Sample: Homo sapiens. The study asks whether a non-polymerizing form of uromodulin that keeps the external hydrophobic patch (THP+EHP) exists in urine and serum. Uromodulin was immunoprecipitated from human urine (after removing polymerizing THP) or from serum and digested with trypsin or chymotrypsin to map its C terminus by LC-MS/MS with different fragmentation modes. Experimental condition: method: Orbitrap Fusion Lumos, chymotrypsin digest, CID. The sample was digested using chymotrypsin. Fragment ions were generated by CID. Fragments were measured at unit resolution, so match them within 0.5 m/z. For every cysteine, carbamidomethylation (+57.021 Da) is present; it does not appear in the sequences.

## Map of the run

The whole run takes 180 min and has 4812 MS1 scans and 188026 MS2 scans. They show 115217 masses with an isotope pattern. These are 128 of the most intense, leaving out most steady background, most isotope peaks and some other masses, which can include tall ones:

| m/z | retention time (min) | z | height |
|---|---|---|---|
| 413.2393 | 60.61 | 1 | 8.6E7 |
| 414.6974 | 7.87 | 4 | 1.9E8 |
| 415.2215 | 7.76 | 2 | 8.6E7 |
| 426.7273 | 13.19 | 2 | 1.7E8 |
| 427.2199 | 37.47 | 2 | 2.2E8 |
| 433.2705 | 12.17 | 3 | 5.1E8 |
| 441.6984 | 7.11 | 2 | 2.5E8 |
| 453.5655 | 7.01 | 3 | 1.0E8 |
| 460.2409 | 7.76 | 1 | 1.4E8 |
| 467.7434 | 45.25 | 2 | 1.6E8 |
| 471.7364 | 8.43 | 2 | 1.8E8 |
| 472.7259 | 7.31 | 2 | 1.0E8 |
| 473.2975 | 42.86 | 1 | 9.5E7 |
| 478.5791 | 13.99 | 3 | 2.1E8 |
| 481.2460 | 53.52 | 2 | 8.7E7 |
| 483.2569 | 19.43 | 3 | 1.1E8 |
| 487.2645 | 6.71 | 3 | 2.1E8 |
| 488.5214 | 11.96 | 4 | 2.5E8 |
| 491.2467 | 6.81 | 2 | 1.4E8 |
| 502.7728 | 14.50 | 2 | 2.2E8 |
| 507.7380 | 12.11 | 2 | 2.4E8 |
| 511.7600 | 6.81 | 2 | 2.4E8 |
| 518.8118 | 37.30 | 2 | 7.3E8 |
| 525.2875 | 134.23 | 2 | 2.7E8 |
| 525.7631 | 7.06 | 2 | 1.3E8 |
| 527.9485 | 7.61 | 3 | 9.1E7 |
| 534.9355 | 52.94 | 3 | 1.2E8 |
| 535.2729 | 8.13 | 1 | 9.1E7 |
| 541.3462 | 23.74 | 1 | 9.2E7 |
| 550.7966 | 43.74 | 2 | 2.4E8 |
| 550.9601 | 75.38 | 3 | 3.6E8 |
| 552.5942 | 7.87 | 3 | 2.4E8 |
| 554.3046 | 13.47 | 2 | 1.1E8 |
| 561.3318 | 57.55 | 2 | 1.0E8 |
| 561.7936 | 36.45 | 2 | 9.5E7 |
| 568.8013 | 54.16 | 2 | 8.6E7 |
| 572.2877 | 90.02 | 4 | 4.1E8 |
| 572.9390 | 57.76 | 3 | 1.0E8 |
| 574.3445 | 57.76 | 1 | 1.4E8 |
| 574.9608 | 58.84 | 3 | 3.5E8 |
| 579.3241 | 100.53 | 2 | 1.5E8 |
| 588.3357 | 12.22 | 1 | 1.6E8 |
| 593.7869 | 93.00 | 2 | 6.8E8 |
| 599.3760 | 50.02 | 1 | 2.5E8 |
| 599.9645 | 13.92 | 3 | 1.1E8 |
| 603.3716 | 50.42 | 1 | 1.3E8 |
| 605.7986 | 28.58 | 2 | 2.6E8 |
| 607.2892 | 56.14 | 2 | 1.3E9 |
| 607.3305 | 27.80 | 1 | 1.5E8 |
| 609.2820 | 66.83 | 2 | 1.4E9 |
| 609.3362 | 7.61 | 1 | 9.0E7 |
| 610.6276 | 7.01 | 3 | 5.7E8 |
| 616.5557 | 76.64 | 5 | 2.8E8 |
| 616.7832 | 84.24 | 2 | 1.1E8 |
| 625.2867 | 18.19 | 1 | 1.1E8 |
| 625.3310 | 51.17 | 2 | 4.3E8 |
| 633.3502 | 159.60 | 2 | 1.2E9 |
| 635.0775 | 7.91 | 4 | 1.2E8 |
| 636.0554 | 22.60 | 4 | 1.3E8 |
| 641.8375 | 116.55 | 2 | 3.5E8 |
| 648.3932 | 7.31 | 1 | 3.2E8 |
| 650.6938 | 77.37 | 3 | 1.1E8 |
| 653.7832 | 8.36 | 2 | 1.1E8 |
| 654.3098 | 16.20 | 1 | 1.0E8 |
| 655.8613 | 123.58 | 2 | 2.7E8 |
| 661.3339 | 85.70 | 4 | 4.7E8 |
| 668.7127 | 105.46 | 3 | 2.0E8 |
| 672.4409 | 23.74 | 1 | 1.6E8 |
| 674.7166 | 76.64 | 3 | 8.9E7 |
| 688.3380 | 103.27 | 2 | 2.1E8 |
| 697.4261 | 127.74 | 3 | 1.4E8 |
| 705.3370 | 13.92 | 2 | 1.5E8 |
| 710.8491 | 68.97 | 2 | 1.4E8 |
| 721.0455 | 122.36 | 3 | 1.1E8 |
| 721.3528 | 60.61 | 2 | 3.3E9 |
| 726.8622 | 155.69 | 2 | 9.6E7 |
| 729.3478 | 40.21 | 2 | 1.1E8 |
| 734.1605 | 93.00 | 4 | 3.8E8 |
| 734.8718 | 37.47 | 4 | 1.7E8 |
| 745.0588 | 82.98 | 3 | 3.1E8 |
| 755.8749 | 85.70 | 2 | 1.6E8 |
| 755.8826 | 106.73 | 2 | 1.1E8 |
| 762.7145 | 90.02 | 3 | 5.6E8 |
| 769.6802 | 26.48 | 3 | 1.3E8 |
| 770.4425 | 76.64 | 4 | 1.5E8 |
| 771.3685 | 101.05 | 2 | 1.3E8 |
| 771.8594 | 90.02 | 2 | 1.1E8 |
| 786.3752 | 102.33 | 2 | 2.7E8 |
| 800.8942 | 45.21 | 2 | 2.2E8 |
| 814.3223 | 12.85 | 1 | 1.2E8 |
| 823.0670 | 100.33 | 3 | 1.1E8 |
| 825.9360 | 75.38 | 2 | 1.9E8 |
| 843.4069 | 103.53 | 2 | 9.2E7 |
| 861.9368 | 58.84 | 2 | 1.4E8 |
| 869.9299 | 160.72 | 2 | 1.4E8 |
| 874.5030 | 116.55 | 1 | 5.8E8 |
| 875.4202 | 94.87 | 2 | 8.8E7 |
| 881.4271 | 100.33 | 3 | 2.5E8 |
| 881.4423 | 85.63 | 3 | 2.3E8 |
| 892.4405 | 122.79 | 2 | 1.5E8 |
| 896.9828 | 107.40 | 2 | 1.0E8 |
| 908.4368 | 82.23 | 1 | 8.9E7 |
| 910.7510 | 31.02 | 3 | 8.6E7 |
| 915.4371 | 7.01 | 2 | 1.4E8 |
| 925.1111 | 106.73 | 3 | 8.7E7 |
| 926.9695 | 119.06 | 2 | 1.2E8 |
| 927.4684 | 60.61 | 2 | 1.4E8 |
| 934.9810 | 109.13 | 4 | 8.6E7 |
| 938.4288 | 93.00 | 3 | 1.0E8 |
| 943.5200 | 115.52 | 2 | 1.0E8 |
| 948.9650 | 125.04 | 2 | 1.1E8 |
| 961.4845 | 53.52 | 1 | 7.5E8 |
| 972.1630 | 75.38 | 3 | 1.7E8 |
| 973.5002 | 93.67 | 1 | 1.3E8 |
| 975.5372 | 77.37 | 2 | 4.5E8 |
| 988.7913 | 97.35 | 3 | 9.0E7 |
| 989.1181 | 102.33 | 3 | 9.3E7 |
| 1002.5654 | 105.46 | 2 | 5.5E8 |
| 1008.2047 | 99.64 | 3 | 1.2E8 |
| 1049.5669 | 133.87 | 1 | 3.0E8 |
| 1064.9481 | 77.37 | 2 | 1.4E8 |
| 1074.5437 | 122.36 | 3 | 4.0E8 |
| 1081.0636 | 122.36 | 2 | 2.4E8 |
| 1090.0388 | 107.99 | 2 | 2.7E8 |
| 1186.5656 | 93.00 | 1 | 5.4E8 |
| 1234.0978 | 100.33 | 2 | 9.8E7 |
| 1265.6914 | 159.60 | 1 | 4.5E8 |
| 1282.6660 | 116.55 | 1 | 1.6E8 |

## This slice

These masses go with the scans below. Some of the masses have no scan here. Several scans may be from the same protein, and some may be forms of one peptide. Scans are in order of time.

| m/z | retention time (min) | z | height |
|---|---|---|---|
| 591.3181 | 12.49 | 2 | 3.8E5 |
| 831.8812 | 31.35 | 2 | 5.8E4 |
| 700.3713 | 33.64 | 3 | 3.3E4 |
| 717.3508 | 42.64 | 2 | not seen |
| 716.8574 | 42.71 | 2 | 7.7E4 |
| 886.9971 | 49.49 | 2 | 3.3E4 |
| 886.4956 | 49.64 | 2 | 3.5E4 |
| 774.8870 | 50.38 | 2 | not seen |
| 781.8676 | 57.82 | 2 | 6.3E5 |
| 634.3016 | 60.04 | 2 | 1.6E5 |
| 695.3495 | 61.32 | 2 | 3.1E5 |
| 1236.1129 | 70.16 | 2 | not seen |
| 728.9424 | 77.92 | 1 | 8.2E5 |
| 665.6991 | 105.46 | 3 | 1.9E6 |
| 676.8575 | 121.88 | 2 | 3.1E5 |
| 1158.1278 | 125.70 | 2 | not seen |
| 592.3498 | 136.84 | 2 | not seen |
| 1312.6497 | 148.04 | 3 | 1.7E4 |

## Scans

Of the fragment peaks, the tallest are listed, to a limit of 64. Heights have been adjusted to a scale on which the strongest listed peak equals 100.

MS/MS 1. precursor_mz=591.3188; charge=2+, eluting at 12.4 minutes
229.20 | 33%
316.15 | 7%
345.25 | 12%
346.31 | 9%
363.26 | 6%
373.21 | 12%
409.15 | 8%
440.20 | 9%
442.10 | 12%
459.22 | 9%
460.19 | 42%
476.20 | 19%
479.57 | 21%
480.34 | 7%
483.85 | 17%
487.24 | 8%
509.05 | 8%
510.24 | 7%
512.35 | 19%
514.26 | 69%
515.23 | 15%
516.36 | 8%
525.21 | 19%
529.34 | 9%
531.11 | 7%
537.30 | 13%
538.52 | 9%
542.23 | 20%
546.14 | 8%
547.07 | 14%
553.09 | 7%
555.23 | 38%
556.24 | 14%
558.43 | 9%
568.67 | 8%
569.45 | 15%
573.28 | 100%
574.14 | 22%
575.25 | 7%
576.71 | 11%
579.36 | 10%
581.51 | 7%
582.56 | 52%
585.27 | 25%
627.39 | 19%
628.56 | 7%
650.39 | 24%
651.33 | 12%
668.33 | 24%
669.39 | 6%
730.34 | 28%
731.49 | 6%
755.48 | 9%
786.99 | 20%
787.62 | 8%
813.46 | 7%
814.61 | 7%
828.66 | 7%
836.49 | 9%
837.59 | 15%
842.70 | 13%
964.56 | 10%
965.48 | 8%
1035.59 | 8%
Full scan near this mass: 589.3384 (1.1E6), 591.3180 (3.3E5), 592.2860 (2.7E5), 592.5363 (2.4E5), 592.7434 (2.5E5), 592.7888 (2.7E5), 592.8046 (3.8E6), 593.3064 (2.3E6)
Sequence: TGGPGGQLPAKAQ, 0.99
From: Basement membrane-specific heparan sulfate proteoglycan core protein (HSPG2, P98160)
Peak identities: 409.15 is b6-H2O | 483.85 is y10 2+ | 512.35 is y11 2+ | 514.26 is y5 | 515.23 is y5 isotope | 537.30 is b7-H2O | 555.23 is b7 | 556.24 is b7 isotope | 582.56 is precursor-H2O 2+ | 627.39 is y6 | 628.56 is y6 isotope | 650.39 is b8-H2O | 668.33 is b8 | 669.39 is b8 isotope | 755.48 is y7 | 836.49 is b10 | 964.56 is b11 | 1035.59 is b12

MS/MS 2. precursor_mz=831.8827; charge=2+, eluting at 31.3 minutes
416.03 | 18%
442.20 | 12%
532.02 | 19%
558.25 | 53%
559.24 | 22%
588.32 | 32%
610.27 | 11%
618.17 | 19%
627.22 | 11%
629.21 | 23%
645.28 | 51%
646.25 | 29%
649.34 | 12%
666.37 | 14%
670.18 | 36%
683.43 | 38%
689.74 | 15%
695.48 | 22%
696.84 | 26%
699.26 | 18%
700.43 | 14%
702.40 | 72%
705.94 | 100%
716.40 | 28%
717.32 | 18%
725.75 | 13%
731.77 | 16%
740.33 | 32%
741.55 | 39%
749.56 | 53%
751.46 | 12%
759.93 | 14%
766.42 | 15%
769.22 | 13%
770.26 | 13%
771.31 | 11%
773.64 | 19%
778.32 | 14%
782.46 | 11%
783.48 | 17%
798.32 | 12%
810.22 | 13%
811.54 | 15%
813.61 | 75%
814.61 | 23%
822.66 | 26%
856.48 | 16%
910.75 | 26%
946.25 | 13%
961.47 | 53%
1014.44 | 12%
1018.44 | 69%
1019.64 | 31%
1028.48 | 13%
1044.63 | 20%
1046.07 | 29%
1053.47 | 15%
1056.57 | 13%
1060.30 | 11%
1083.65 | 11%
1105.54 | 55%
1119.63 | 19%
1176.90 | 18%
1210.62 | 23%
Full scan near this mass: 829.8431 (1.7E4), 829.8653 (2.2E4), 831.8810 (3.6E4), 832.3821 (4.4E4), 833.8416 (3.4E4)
Sequence: VCRAASGPGPEQEASF, 0.99
From: Basement membrane-specific heparan sulfate proteoglycan core protein (HSPG2, P98160)
Peak identities: 558.25 is b5 | 559.24 is b5 isotope | 645.28 is b6 | 702.40 is b7 | 705.94 is b14 2+ | 749.56 is b15 2+ | 782.46 is y15 2+ or b8-NH3 | 856.48 is b9 | 961.47 is y9 | 1018.44 is y10 | 1019.64 is y10 isotope | 1105.54 is y11 | 1210.62 is b12

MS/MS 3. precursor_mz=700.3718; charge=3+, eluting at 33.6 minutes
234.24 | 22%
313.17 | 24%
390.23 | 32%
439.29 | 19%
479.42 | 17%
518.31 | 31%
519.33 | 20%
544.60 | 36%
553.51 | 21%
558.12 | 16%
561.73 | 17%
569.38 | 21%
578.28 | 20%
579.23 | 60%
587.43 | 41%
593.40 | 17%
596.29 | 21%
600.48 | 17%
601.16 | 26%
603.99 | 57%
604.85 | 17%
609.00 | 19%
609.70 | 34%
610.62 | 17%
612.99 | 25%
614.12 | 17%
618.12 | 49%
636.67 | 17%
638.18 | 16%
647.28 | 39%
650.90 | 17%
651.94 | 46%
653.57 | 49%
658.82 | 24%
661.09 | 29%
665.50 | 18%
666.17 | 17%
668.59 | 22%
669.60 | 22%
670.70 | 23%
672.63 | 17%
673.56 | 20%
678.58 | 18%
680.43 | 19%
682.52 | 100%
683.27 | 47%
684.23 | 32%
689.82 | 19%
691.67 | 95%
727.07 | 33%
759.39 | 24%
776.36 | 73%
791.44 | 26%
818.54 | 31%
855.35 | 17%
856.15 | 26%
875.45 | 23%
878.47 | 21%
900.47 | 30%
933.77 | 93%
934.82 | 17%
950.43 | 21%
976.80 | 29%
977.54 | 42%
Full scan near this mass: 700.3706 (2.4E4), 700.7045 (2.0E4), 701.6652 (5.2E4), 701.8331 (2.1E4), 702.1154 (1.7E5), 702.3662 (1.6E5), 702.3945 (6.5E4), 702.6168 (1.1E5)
Sequence: VTEAPSKPITVTVEEQRSQ, 0.90
From: Basement membrane-specific heparan sulfate proteoglycan core protein (HSPG2, P98160)
Peak identities: 234.24 is y2 | 390.23 is y3 | 518.31 is y4 | 553.51 is b11-H2O 2+ | 603.99 is b12-H2O 2+ | 612.99 is b12 2+ | 647.28 is y5 | 651.94 is b18 3+ | 653.57 is b13-H2O 2+ | 727.07 is b14 2+ | 759.39 is y6-NH3 | 776.36 is y6 | 791.44 is b15 2+ | 875.45 is y7 | 933.77 is b17 2+

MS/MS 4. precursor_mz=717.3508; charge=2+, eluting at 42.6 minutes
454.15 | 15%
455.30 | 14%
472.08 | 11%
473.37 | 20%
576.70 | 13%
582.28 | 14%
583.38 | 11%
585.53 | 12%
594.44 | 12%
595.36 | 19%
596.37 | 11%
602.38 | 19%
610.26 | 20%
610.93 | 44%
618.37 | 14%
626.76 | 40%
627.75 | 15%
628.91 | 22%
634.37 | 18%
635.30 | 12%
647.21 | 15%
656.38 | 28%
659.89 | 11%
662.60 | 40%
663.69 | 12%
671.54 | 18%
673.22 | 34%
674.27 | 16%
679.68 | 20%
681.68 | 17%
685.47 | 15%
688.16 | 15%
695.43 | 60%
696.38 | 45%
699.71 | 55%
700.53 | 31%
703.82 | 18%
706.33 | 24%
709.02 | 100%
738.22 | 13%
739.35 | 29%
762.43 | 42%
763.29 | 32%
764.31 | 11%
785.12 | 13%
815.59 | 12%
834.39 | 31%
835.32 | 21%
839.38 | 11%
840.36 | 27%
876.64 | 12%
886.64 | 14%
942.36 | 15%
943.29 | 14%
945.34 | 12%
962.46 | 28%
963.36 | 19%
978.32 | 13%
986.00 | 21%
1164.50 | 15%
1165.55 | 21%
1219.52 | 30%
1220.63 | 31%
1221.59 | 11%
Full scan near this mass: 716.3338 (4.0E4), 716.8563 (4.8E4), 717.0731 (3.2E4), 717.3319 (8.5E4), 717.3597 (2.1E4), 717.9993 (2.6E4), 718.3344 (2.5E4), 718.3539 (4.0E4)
Sequence: RIPQ(+0.98)VTPADSGEY, 0.55
From: Basement membrane-specific heparan sulfate proteoglycan core protein (HSPG2, P98160), if the peptide is right
Peak identities: 595.36 is b5 | 626.76 is b12 2+ | 738.22 is y7 | 839.38 is y8 | 962.46 is b9-NH3 | 963.36 is b9-NH3 isotope | 1164.50 is y11

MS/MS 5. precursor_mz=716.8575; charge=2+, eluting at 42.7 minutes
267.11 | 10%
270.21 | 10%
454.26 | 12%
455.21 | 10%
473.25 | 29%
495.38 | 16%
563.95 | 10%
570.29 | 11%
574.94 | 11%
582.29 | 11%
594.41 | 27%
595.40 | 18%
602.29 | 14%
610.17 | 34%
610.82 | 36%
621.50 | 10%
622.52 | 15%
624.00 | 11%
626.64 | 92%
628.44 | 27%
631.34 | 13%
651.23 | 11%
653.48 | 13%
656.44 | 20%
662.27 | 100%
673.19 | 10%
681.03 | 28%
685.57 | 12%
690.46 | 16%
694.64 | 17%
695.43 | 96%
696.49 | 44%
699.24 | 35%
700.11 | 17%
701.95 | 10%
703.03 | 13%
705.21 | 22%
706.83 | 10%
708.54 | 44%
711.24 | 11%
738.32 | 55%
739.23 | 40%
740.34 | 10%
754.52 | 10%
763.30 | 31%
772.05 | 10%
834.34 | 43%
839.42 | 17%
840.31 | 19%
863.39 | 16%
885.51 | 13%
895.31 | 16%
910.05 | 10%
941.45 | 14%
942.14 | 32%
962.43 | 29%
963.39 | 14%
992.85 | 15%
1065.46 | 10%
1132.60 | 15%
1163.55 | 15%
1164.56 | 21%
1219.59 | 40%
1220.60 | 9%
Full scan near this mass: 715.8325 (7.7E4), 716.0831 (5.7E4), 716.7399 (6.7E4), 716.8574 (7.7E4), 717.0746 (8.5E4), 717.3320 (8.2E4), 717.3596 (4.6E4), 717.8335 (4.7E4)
Sequence: RIPQVTPADSGEY, 0.99
From: Basement membrane-specific heparan sulfate proteoglycan core protein (HSPG2, P98160)
Peak identities: 270.21 is b2 | 495.38 is b4 | 570.29 is y5 | 594.41 is b5 | 626.64 is b12 2+ | 695.43 is b6 | 696.49 is b6 isotope | 738.32 is y7 | 839.42 is y8 | 863.39 is b8 | 1065.46 is b10 | 1163.55 is y11

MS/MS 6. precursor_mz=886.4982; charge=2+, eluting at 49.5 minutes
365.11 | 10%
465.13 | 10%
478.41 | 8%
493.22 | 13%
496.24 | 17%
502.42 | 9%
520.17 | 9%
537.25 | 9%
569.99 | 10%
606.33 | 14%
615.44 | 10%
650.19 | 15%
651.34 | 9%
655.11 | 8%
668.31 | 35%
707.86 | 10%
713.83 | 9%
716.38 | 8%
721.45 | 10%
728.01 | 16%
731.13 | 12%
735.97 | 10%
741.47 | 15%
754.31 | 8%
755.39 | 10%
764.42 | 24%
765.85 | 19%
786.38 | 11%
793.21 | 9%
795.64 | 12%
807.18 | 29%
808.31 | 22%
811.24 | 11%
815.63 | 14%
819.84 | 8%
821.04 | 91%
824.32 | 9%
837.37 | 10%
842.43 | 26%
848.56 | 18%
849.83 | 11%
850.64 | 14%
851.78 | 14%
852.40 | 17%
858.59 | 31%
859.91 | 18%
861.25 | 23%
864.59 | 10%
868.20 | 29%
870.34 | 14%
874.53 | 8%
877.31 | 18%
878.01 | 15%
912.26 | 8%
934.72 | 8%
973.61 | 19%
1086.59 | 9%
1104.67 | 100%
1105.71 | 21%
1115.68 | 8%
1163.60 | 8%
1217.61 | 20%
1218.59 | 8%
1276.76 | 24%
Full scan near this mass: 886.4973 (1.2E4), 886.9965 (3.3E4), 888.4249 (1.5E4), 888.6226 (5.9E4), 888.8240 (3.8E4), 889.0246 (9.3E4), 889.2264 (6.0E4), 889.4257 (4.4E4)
Relative to scan 1, the neutral mass is about 590.36 Da heavier. The peaks in common include that scan's b8. Shifted by that mass: scan 1's y5 to 1104.67 (y11 here), y6 to 1217.61 (y12 here).
Sequence: TGGPGGQLPAKAQIHGGIL, 0.99
From: Basement membrane-specific heparan sulfate proteoglycan core protein (HSPG2, P98160)
Peak identities: 496.24 is y5 | 537.25 is b7-H2O | 650.19 is b8-H2O | 668.31 is b8 | 821.04 is b18 2+ | 1104.67 is y11 | 1105.71 is y11 isotope | 1163.60 is b13 | 1217.61 is y12 | 1218.59 is y12 isotope | 1276.76 is b14

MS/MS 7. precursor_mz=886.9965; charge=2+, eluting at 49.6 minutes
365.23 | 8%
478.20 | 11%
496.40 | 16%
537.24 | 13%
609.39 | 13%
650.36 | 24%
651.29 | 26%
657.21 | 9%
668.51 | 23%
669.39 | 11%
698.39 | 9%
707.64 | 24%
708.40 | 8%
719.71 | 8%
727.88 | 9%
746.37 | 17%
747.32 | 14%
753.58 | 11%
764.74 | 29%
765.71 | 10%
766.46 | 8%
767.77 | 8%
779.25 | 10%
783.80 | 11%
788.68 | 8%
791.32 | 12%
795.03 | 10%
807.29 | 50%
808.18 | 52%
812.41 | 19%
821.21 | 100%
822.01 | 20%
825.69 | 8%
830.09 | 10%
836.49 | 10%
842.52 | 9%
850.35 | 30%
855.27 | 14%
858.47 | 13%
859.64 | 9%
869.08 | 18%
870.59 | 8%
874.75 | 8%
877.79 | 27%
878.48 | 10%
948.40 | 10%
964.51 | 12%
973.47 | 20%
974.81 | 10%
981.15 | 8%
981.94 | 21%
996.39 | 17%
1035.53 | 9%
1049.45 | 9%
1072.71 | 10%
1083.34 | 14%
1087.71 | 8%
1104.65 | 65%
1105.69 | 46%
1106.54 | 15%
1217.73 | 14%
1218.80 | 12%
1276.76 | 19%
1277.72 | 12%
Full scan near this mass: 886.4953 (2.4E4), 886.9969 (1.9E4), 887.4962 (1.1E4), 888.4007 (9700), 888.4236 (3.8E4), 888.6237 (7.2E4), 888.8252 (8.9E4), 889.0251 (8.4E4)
Sequence: TGGPGGQLPAKAQIHGGIL as its M+1 isotope, 0.99
From: Basement membrane-specific heparan sulfate proteoglycan core protein (HSPG2, P98160)
Peak identities: 496.40 is y5 | 537.24 is b7-H2O | 609.39 is y6 | 650.36 is b8-H2O | 651.29 is b8-NH3 | 668.51 is b8 | 669.39 is b8 isotope | 779.25 is y16 2+ | 807.29 is y17 2+ | 821.21 is b18 2+ | 836.49 is b10 | 877.79 is precursor-H2O 2+ | 964.51 is b11 | 1035.53 is b12 | 1104.65 is y11 | 1105.69 is y11 isotope | 1217.73 is y12 | 1218.80 is y12 isotope | 1276.76 is b14 | 1277.72 is b14 isotope

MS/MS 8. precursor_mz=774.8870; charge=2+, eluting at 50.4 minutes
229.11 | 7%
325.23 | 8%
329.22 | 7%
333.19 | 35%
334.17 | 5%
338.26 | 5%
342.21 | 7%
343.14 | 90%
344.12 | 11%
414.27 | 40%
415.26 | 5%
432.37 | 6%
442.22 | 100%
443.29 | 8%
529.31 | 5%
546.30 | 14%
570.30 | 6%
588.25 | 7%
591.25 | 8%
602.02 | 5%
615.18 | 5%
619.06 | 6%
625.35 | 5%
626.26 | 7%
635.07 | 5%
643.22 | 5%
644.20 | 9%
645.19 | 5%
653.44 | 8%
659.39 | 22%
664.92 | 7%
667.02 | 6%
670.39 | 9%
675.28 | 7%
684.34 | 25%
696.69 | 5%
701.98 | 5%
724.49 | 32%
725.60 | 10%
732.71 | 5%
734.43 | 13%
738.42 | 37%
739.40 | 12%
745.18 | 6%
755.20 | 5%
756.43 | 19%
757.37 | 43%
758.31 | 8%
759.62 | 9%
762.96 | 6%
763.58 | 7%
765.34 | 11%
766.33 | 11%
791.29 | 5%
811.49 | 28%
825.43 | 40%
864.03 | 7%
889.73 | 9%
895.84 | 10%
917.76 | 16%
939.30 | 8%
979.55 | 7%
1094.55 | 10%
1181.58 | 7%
Sequence: LRLNQVSPADSGEY, 0.99
From: Basement membrane-specific heparan sulfate proteoglycan core protein (HSPG2, P98160)
Peak identities: 570.30 is y5 | 625.35 is b5 | 684.34 is b13 2+ | 724.49 is b6 | 725.60 is b6 isotope | 738.42 is y7 | 739.40 is y7 isotope | 811.49 is b7 | 825.43 is y8 | 979.55 is b9 | 1094.55 is b10 | 1181.58 is b11

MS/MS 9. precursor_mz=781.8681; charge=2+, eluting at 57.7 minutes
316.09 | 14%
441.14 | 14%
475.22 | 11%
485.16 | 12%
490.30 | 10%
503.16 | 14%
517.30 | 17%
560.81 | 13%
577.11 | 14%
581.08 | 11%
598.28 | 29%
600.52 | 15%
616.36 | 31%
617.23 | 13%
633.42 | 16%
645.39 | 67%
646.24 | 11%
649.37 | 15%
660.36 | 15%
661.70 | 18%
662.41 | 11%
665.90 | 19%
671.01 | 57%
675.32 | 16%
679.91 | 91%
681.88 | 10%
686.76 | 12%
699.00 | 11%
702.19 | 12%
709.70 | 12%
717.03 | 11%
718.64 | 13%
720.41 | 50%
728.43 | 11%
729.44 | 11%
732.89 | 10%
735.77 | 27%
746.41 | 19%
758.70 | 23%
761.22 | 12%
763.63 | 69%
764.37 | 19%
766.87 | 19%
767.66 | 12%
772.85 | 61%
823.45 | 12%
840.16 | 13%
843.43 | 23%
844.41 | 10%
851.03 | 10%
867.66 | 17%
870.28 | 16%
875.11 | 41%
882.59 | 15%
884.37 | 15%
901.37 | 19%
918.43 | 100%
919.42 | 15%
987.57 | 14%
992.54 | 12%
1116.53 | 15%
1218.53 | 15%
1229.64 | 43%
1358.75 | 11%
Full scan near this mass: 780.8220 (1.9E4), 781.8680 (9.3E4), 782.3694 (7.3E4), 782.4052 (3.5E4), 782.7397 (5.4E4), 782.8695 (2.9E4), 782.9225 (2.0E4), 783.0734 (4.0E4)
Sequence: RCSATGSPTPTLEW, 0.99
From: Basement membrane-specific heparan sulfate proteoglycan core protein (HSPG2, P98160)
Peak identities: 475.22 is b4 | 616.36 is b6-NH3 | 617.23 is b6-NH3 isotope | 633.42 is b6 | 645.39 is y5 | 646.24 is y5 isotope | 679.91 is b13 2+ | 720.41 is b7 | 728.43 is y6-H2O | 746.41 is y6 | 772.85 is precursor-H2O 2+ | 843.43 is y7 | 844.41 is y7 isotope | 901.37 is b9-NH3 | 918.43 is b9 | 919.42 is b9 isotope | 987.57 is y9 | 1116.53 is b11 | 1229.64 is b12 | 1358.75 is b13

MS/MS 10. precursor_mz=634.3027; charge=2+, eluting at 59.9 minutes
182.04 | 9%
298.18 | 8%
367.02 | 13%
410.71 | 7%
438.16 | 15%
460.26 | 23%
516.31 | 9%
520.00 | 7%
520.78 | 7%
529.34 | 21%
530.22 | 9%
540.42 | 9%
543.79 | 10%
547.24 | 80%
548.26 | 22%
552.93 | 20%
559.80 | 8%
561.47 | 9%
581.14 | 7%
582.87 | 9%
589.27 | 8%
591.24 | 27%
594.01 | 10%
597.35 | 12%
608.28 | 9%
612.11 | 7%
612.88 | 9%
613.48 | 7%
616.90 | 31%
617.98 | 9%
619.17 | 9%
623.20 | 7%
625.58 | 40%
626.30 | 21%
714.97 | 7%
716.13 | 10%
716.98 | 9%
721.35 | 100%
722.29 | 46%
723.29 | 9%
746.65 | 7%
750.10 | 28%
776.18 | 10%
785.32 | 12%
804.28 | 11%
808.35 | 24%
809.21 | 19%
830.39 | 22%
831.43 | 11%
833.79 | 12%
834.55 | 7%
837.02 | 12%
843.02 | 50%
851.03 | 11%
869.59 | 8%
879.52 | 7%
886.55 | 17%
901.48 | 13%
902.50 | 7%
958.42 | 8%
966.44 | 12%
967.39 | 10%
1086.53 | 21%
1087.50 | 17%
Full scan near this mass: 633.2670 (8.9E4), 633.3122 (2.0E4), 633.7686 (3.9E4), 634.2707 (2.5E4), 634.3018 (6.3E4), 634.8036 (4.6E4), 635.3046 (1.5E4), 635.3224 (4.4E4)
Sequence: IFQASPADAGQY, 0.99
From: Basement membrane-specific heparan sulfate proteoglycan core protein (HSPG2, P98160)
Peak identities: 182.04 is y1 | 367.02 is y3 | 438.16 is y4 | 460.26 is b4 | 529.34 is b5-H2O | 547.24 is b5 | 548.26 is b5 isotope | 625.58 is precursor-H2O 2+ | 626.30 is b6-H2O | 721.35 is y7 | 722.29 is y7 isotope | 808.35 is y8 | 830.39 is b8 | 831.43 is b8 isotope | 879.52 is y9 | 901.48 is b9 | 902.50 is b9 isotope | 958.42 is b10 | 1086.53 is b11 | 1087.50 is b11 isotope

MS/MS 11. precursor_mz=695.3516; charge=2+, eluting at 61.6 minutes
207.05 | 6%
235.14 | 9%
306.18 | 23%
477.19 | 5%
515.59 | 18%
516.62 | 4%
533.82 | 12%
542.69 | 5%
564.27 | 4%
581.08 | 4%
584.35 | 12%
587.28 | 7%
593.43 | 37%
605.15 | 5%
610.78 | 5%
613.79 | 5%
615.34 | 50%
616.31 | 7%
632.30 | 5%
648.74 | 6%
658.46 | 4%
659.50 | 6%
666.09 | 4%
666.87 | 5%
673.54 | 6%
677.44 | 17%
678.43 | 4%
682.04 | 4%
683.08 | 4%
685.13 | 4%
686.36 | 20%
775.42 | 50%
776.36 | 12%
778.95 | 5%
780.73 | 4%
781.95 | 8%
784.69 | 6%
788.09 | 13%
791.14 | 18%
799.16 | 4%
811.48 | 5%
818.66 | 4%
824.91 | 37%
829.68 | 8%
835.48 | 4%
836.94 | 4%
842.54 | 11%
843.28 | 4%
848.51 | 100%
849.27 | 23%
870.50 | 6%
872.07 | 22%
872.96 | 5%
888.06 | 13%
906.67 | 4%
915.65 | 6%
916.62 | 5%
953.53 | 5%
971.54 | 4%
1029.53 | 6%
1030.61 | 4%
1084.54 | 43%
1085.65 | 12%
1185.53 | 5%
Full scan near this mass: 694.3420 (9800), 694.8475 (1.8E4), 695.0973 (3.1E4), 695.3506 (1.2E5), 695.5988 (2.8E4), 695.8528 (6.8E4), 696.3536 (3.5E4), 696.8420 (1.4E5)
Sequence: CRAAGVPSATITW, 0.99
From: Basement membrane-specific heparan sulfate proteoglycan core protein (HSPG2, P98160)
Peak identities: 306.18 is y2 | 587.28 is a6 | 593.43 is b12 2+ | 615.34 is b6 | 616.31 is b6 isotope | 686.36 is precursor-H2O 2+ | 775.42 is y7 | 776.36 is y7 isotope | 842.54 is a9 | 870.50 is b9 | 953.53 is b10-H2O | 971.54 is b10 | 1084.54 is b11 | 1085.65 is b11 isotope | 1185.53 is b12

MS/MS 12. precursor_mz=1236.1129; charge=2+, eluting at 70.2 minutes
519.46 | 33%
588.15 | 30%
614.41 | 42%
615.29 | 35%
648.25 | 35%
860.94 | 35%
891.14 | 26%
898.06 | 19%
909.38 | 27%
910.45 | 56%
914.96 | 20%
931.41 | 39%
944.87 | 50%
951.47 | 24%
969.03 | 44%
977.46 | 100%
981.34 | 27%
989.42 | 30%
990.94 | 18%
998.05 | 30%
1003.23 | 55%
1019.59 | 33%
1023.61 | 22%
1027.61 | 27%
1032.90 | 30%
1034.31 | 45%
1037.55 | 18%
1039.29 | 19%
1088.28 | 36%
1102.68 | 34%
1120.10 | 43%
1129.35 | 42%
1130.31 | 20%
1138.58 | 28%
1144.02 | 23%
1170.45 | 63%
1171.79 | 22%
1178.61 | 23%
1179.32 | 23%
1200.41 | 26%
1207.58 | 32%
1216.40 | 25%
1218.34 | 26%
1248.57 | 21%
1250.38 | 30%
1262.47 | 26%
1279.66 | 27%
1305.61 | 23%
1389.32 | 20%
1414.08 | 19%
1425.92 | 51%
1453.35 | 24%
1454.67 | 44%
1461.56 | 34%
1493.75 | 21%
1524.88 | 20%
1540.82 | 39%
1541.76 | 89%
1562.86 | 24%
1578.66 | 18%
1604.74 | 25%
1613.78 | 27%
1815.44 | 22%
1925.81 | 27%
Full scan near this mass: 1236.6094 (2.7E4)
Sequence: SASDASPPPVKIESSSPSVTEGQTL, 0.90
From: Basement membrane-specific heparan sulfate proteoglycan core protein (HSPG2, P98160)
Peak identities: 648.25 is y6 | 909.38 is b10 | 931.41 is y9 | 977.46 is y19 2+ | 1019.59 is b11-H2O | 1027.61 is b21 2+ | 1037.55 is b11 | 1120.10 is b23 2+ | 1279.66 is b13 | 1540.82 is b16 | 1562.86 is y15

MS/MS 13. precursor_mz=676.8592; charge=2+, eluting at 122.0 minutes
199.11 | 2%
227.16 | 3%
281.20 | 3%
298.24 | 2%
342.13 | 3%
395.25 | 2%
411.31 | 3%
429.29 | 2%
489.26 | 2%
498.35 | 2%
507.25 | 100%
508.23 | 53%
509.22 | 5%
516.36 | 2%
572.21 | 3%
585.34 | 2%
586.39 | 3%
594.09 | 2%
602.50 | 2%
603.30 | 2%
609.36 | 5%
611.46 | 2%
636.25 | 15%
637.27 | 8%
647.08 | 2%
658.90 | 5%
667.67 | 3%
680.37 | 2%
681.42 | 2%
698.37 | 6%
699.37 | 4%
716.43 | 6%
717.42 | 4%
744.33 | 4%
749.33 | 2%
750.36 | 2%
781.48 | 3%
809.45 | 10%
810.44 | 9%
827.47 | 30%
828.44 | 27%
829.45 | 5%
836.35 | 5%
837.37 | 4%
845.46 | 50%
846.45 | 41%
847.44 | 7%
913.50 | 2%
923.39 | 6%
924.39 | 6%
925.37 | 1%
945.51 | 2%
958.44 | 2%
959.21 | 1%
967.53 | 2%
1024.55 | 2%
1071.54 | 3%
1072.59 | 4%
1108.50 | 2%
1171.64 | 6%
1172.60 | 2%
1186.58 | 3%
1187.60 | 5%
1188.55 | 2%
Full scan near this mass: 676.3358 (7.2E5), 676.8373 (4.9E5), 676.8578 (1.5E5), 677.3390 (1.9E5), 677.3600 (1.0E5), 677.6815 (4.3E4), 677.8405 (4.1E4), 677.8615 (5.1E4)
Sequence: LIPAITTADAGFY, 0.99
From: Basement membrane-specific heparan sulfate proteoglycan core protein (HSPG2, P98160)
Peak identities: 227.16 is b2 | 572.21 is y5 | 609.36 is b6 | 744.33 is y7 | 781.48 is b8 | 845.46 is y8 | 967.53 is b10 | 1108.50 is y11-H2O | 1171.64 is b12 | 1172.60 is b12 isotope

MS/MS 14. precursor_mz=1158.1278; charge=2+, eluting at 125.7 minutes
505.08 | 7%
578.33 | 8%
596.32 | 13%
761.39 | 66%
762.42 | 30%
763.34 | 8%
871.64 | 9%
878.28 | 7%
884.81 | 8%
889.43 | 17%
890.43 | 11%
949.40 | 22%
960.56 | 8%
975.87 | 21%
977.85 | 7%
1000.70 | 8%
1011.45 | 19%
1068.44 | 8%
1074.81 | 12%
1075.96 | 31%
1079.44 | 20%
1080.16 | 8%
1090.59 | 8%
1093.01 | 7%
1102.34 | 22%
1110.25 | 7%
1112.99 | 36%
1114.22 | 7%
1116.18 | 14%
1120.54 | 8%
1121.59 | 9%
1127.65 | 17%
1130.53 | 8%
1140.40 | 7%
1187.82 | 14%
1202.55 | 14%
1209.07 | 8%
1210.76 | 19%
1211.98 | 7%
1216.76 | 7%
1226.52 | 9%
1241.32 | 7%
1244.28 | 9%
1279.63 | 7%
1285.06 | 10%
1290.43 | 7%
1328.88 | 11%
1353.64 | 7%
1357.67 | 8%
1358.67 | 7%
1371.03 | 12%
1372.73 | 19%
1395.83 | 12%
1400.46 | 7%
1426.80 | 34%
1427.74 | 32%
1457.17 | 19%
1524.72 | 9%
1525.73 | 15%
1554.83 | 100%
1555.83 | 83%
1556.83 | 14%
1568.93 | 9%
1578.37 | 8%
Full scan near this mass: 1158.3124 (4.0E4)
Sequence: SAPVVSIHPPQLTVQPGQLAEF, 0.99
From: Basement membrane-specific heparan sulfate proteoglycan core protein (HSPG2, P98160)
Peak identities: 761.39 is y7 | 762.42 is y7 isotope | 889.43 is y8 | 890.43 is y8 isotope | 1075.96 is b21 2+ | 1202.55 is y11 | 1426.80 is b14 | 1427.74 is y13 | 1524.72 is y14 | 1554.83 is b15 | 1555.83 is b15 isotope

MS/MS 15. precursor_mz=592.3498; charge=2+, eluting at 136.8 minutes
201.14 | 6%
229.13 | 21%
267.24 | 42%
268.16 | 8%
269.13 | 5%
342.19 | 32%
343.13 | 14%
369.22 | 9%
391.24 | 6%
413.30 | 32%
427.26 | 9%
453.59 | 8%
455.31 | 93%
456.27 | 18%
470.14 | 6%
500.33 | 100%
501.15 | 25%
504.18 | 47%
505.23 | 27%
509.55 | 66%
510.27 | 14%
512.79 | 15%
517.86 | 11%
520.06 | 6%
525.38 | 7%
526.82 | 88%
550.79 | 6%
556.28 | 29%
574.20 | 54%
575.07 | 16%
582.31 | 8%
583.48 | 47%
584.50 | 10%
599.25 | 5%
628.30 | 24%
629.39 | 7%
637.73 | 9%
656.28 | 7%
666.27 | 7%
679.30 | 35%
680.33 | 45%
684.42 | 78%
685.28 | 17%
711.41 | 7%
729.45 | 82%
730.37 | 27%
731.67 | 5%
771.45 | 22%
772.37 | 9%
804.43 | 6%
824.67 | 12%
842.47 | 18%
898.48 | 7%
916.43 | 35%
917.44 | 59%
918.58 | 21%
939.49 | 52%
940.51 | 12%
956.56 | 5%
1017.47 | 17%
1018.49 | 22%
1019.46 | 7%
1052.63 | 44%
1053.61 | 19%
Sequence: DILLTQSPAIL, 0.99
Peak identities: 201.14 is a2 | 229.13 is b2 | 342.19 is b3 | 413.30 is y4 | 427.26 is a4 | 455.31 is b4 | 456.27 is b4 isotope | 500.33 is y5 | 501.15 is y5 isotope | 556.28 is b5 | 583.48 is precursor-H2O 2+ | 628.30 is y6 | 629.39 is y6 isotope | 666.27 is b6-H2O | 684.42 is b6 | 685.28 is b6 isotope | 711.41 is y7-H2O | 729.45 is y7 | 730.37 is y7 isotope | 771.45 is b7 | 772.37 is b7 isotope | 842.47 is y8 | 939.49 is b9 | 940.51 is b9 isotope | 1052.63 is b10 | 1053.61 is b10 isotope

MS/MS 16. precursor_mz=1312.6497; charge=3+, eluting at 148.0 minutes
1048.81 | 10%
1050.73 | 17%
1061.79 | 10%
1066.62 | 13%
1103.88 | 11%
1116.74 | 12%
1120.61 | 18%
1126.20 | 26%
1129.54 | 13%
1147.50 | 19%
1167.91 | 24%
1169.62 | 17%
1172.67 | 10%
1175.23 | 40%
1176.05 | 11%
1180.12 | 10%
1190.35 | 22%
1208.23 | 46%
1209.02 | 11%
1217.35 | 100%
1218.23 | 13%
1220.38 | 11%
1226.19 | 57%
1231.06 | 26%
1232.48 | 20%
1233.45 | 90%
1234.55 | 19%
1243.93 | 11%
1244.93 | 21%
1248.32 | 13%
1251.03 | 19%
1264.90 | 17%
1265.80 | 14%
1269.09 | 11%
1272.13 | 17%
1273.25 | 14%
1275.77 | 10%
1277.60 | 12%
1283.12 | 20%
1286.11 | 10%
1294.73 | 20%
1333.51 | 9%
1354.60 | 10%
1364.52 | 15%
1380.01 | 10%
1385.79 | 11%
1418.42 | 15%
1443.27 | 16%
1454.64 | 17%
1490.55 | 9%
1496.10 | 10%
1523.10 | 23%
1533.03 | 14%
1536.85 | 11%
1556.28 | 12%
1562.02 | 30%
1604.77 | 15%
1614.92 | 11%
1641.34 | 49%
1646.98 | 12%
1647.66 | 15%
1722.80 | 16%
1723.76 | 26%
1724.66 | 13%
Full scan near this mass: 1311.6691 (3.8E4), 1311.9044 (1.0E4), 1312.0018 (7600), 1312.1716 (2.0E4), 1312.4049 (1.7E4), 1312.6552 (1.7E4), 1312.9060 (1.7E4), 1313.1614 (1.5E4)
Sequence: none found

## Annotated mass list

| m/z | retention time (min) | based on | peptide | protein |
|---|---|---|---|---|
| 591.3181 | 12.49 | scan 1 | TGGPGGQLPAKAQ | HSPG2 |
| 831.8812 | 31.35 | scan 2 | VCRAASGPGPEQEASF | HSPG2 |
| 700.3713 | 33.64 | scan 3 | VTEAPSKPITVTVEEQRSQ | HSPG2 |
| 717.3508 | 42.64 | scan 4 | RIPQ(+0.98)VTPADSGEY (uncertain) | HSPG2, if the peptide is right |
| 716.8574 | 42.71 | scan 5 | RIPQVTPADSGEY | HSPG2 |
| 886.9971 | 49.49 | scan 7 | TGGPGGQLPAKAQIHGGIL as its M+1 isotope | HSPG2 |
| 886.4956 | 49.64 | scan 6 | TGGPGGQLPAKAQIHGGIL | HSPG2 |
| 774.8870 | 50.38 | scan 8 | LRLNQVSPADSGEY | HSPG2 |
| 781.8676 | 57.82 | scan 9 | RCSATGSPTPTLEW | HSPG2 |
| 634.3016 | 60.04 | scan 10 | IFQASPADAGQY | HSPG2 |
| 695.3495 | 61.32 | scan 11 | CRAAGVPSATITW | HSPG2 |
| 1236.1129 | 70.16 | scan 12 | SASDASPPPVKIESSSPSVTEGQTL | HSPG2 |
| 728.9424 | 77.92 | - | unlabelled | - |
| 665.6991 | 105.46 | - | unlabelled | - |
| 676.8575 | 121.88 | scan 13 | LIPAITTADAGFY | HSPG2 |
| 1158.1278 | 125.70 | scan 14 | SAPVVSIHPPQLTVQPGQLAEF | HSPG2 |
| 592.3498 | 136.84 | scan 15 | DILLTQSPAIL | - |
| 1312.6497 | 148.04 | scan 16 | unlabelled | - |

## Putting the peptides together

- Scans 1, 2, 3, 5, 6, 7, 8, 9, 10, 11, 12, 13 and 14: 12 peptides of Basement membrane-specific heparan sulfate proteoglycan core protein (HSPG2, P98160). These scans cover residues 1763-1781, 1864-1918, 1977-1989, 2011-2023, 2044-2068, 2298-2309, 2586-2598, 2878-2891 and 2990-3005 of its 4391 residues. Scan 4 may belong here too.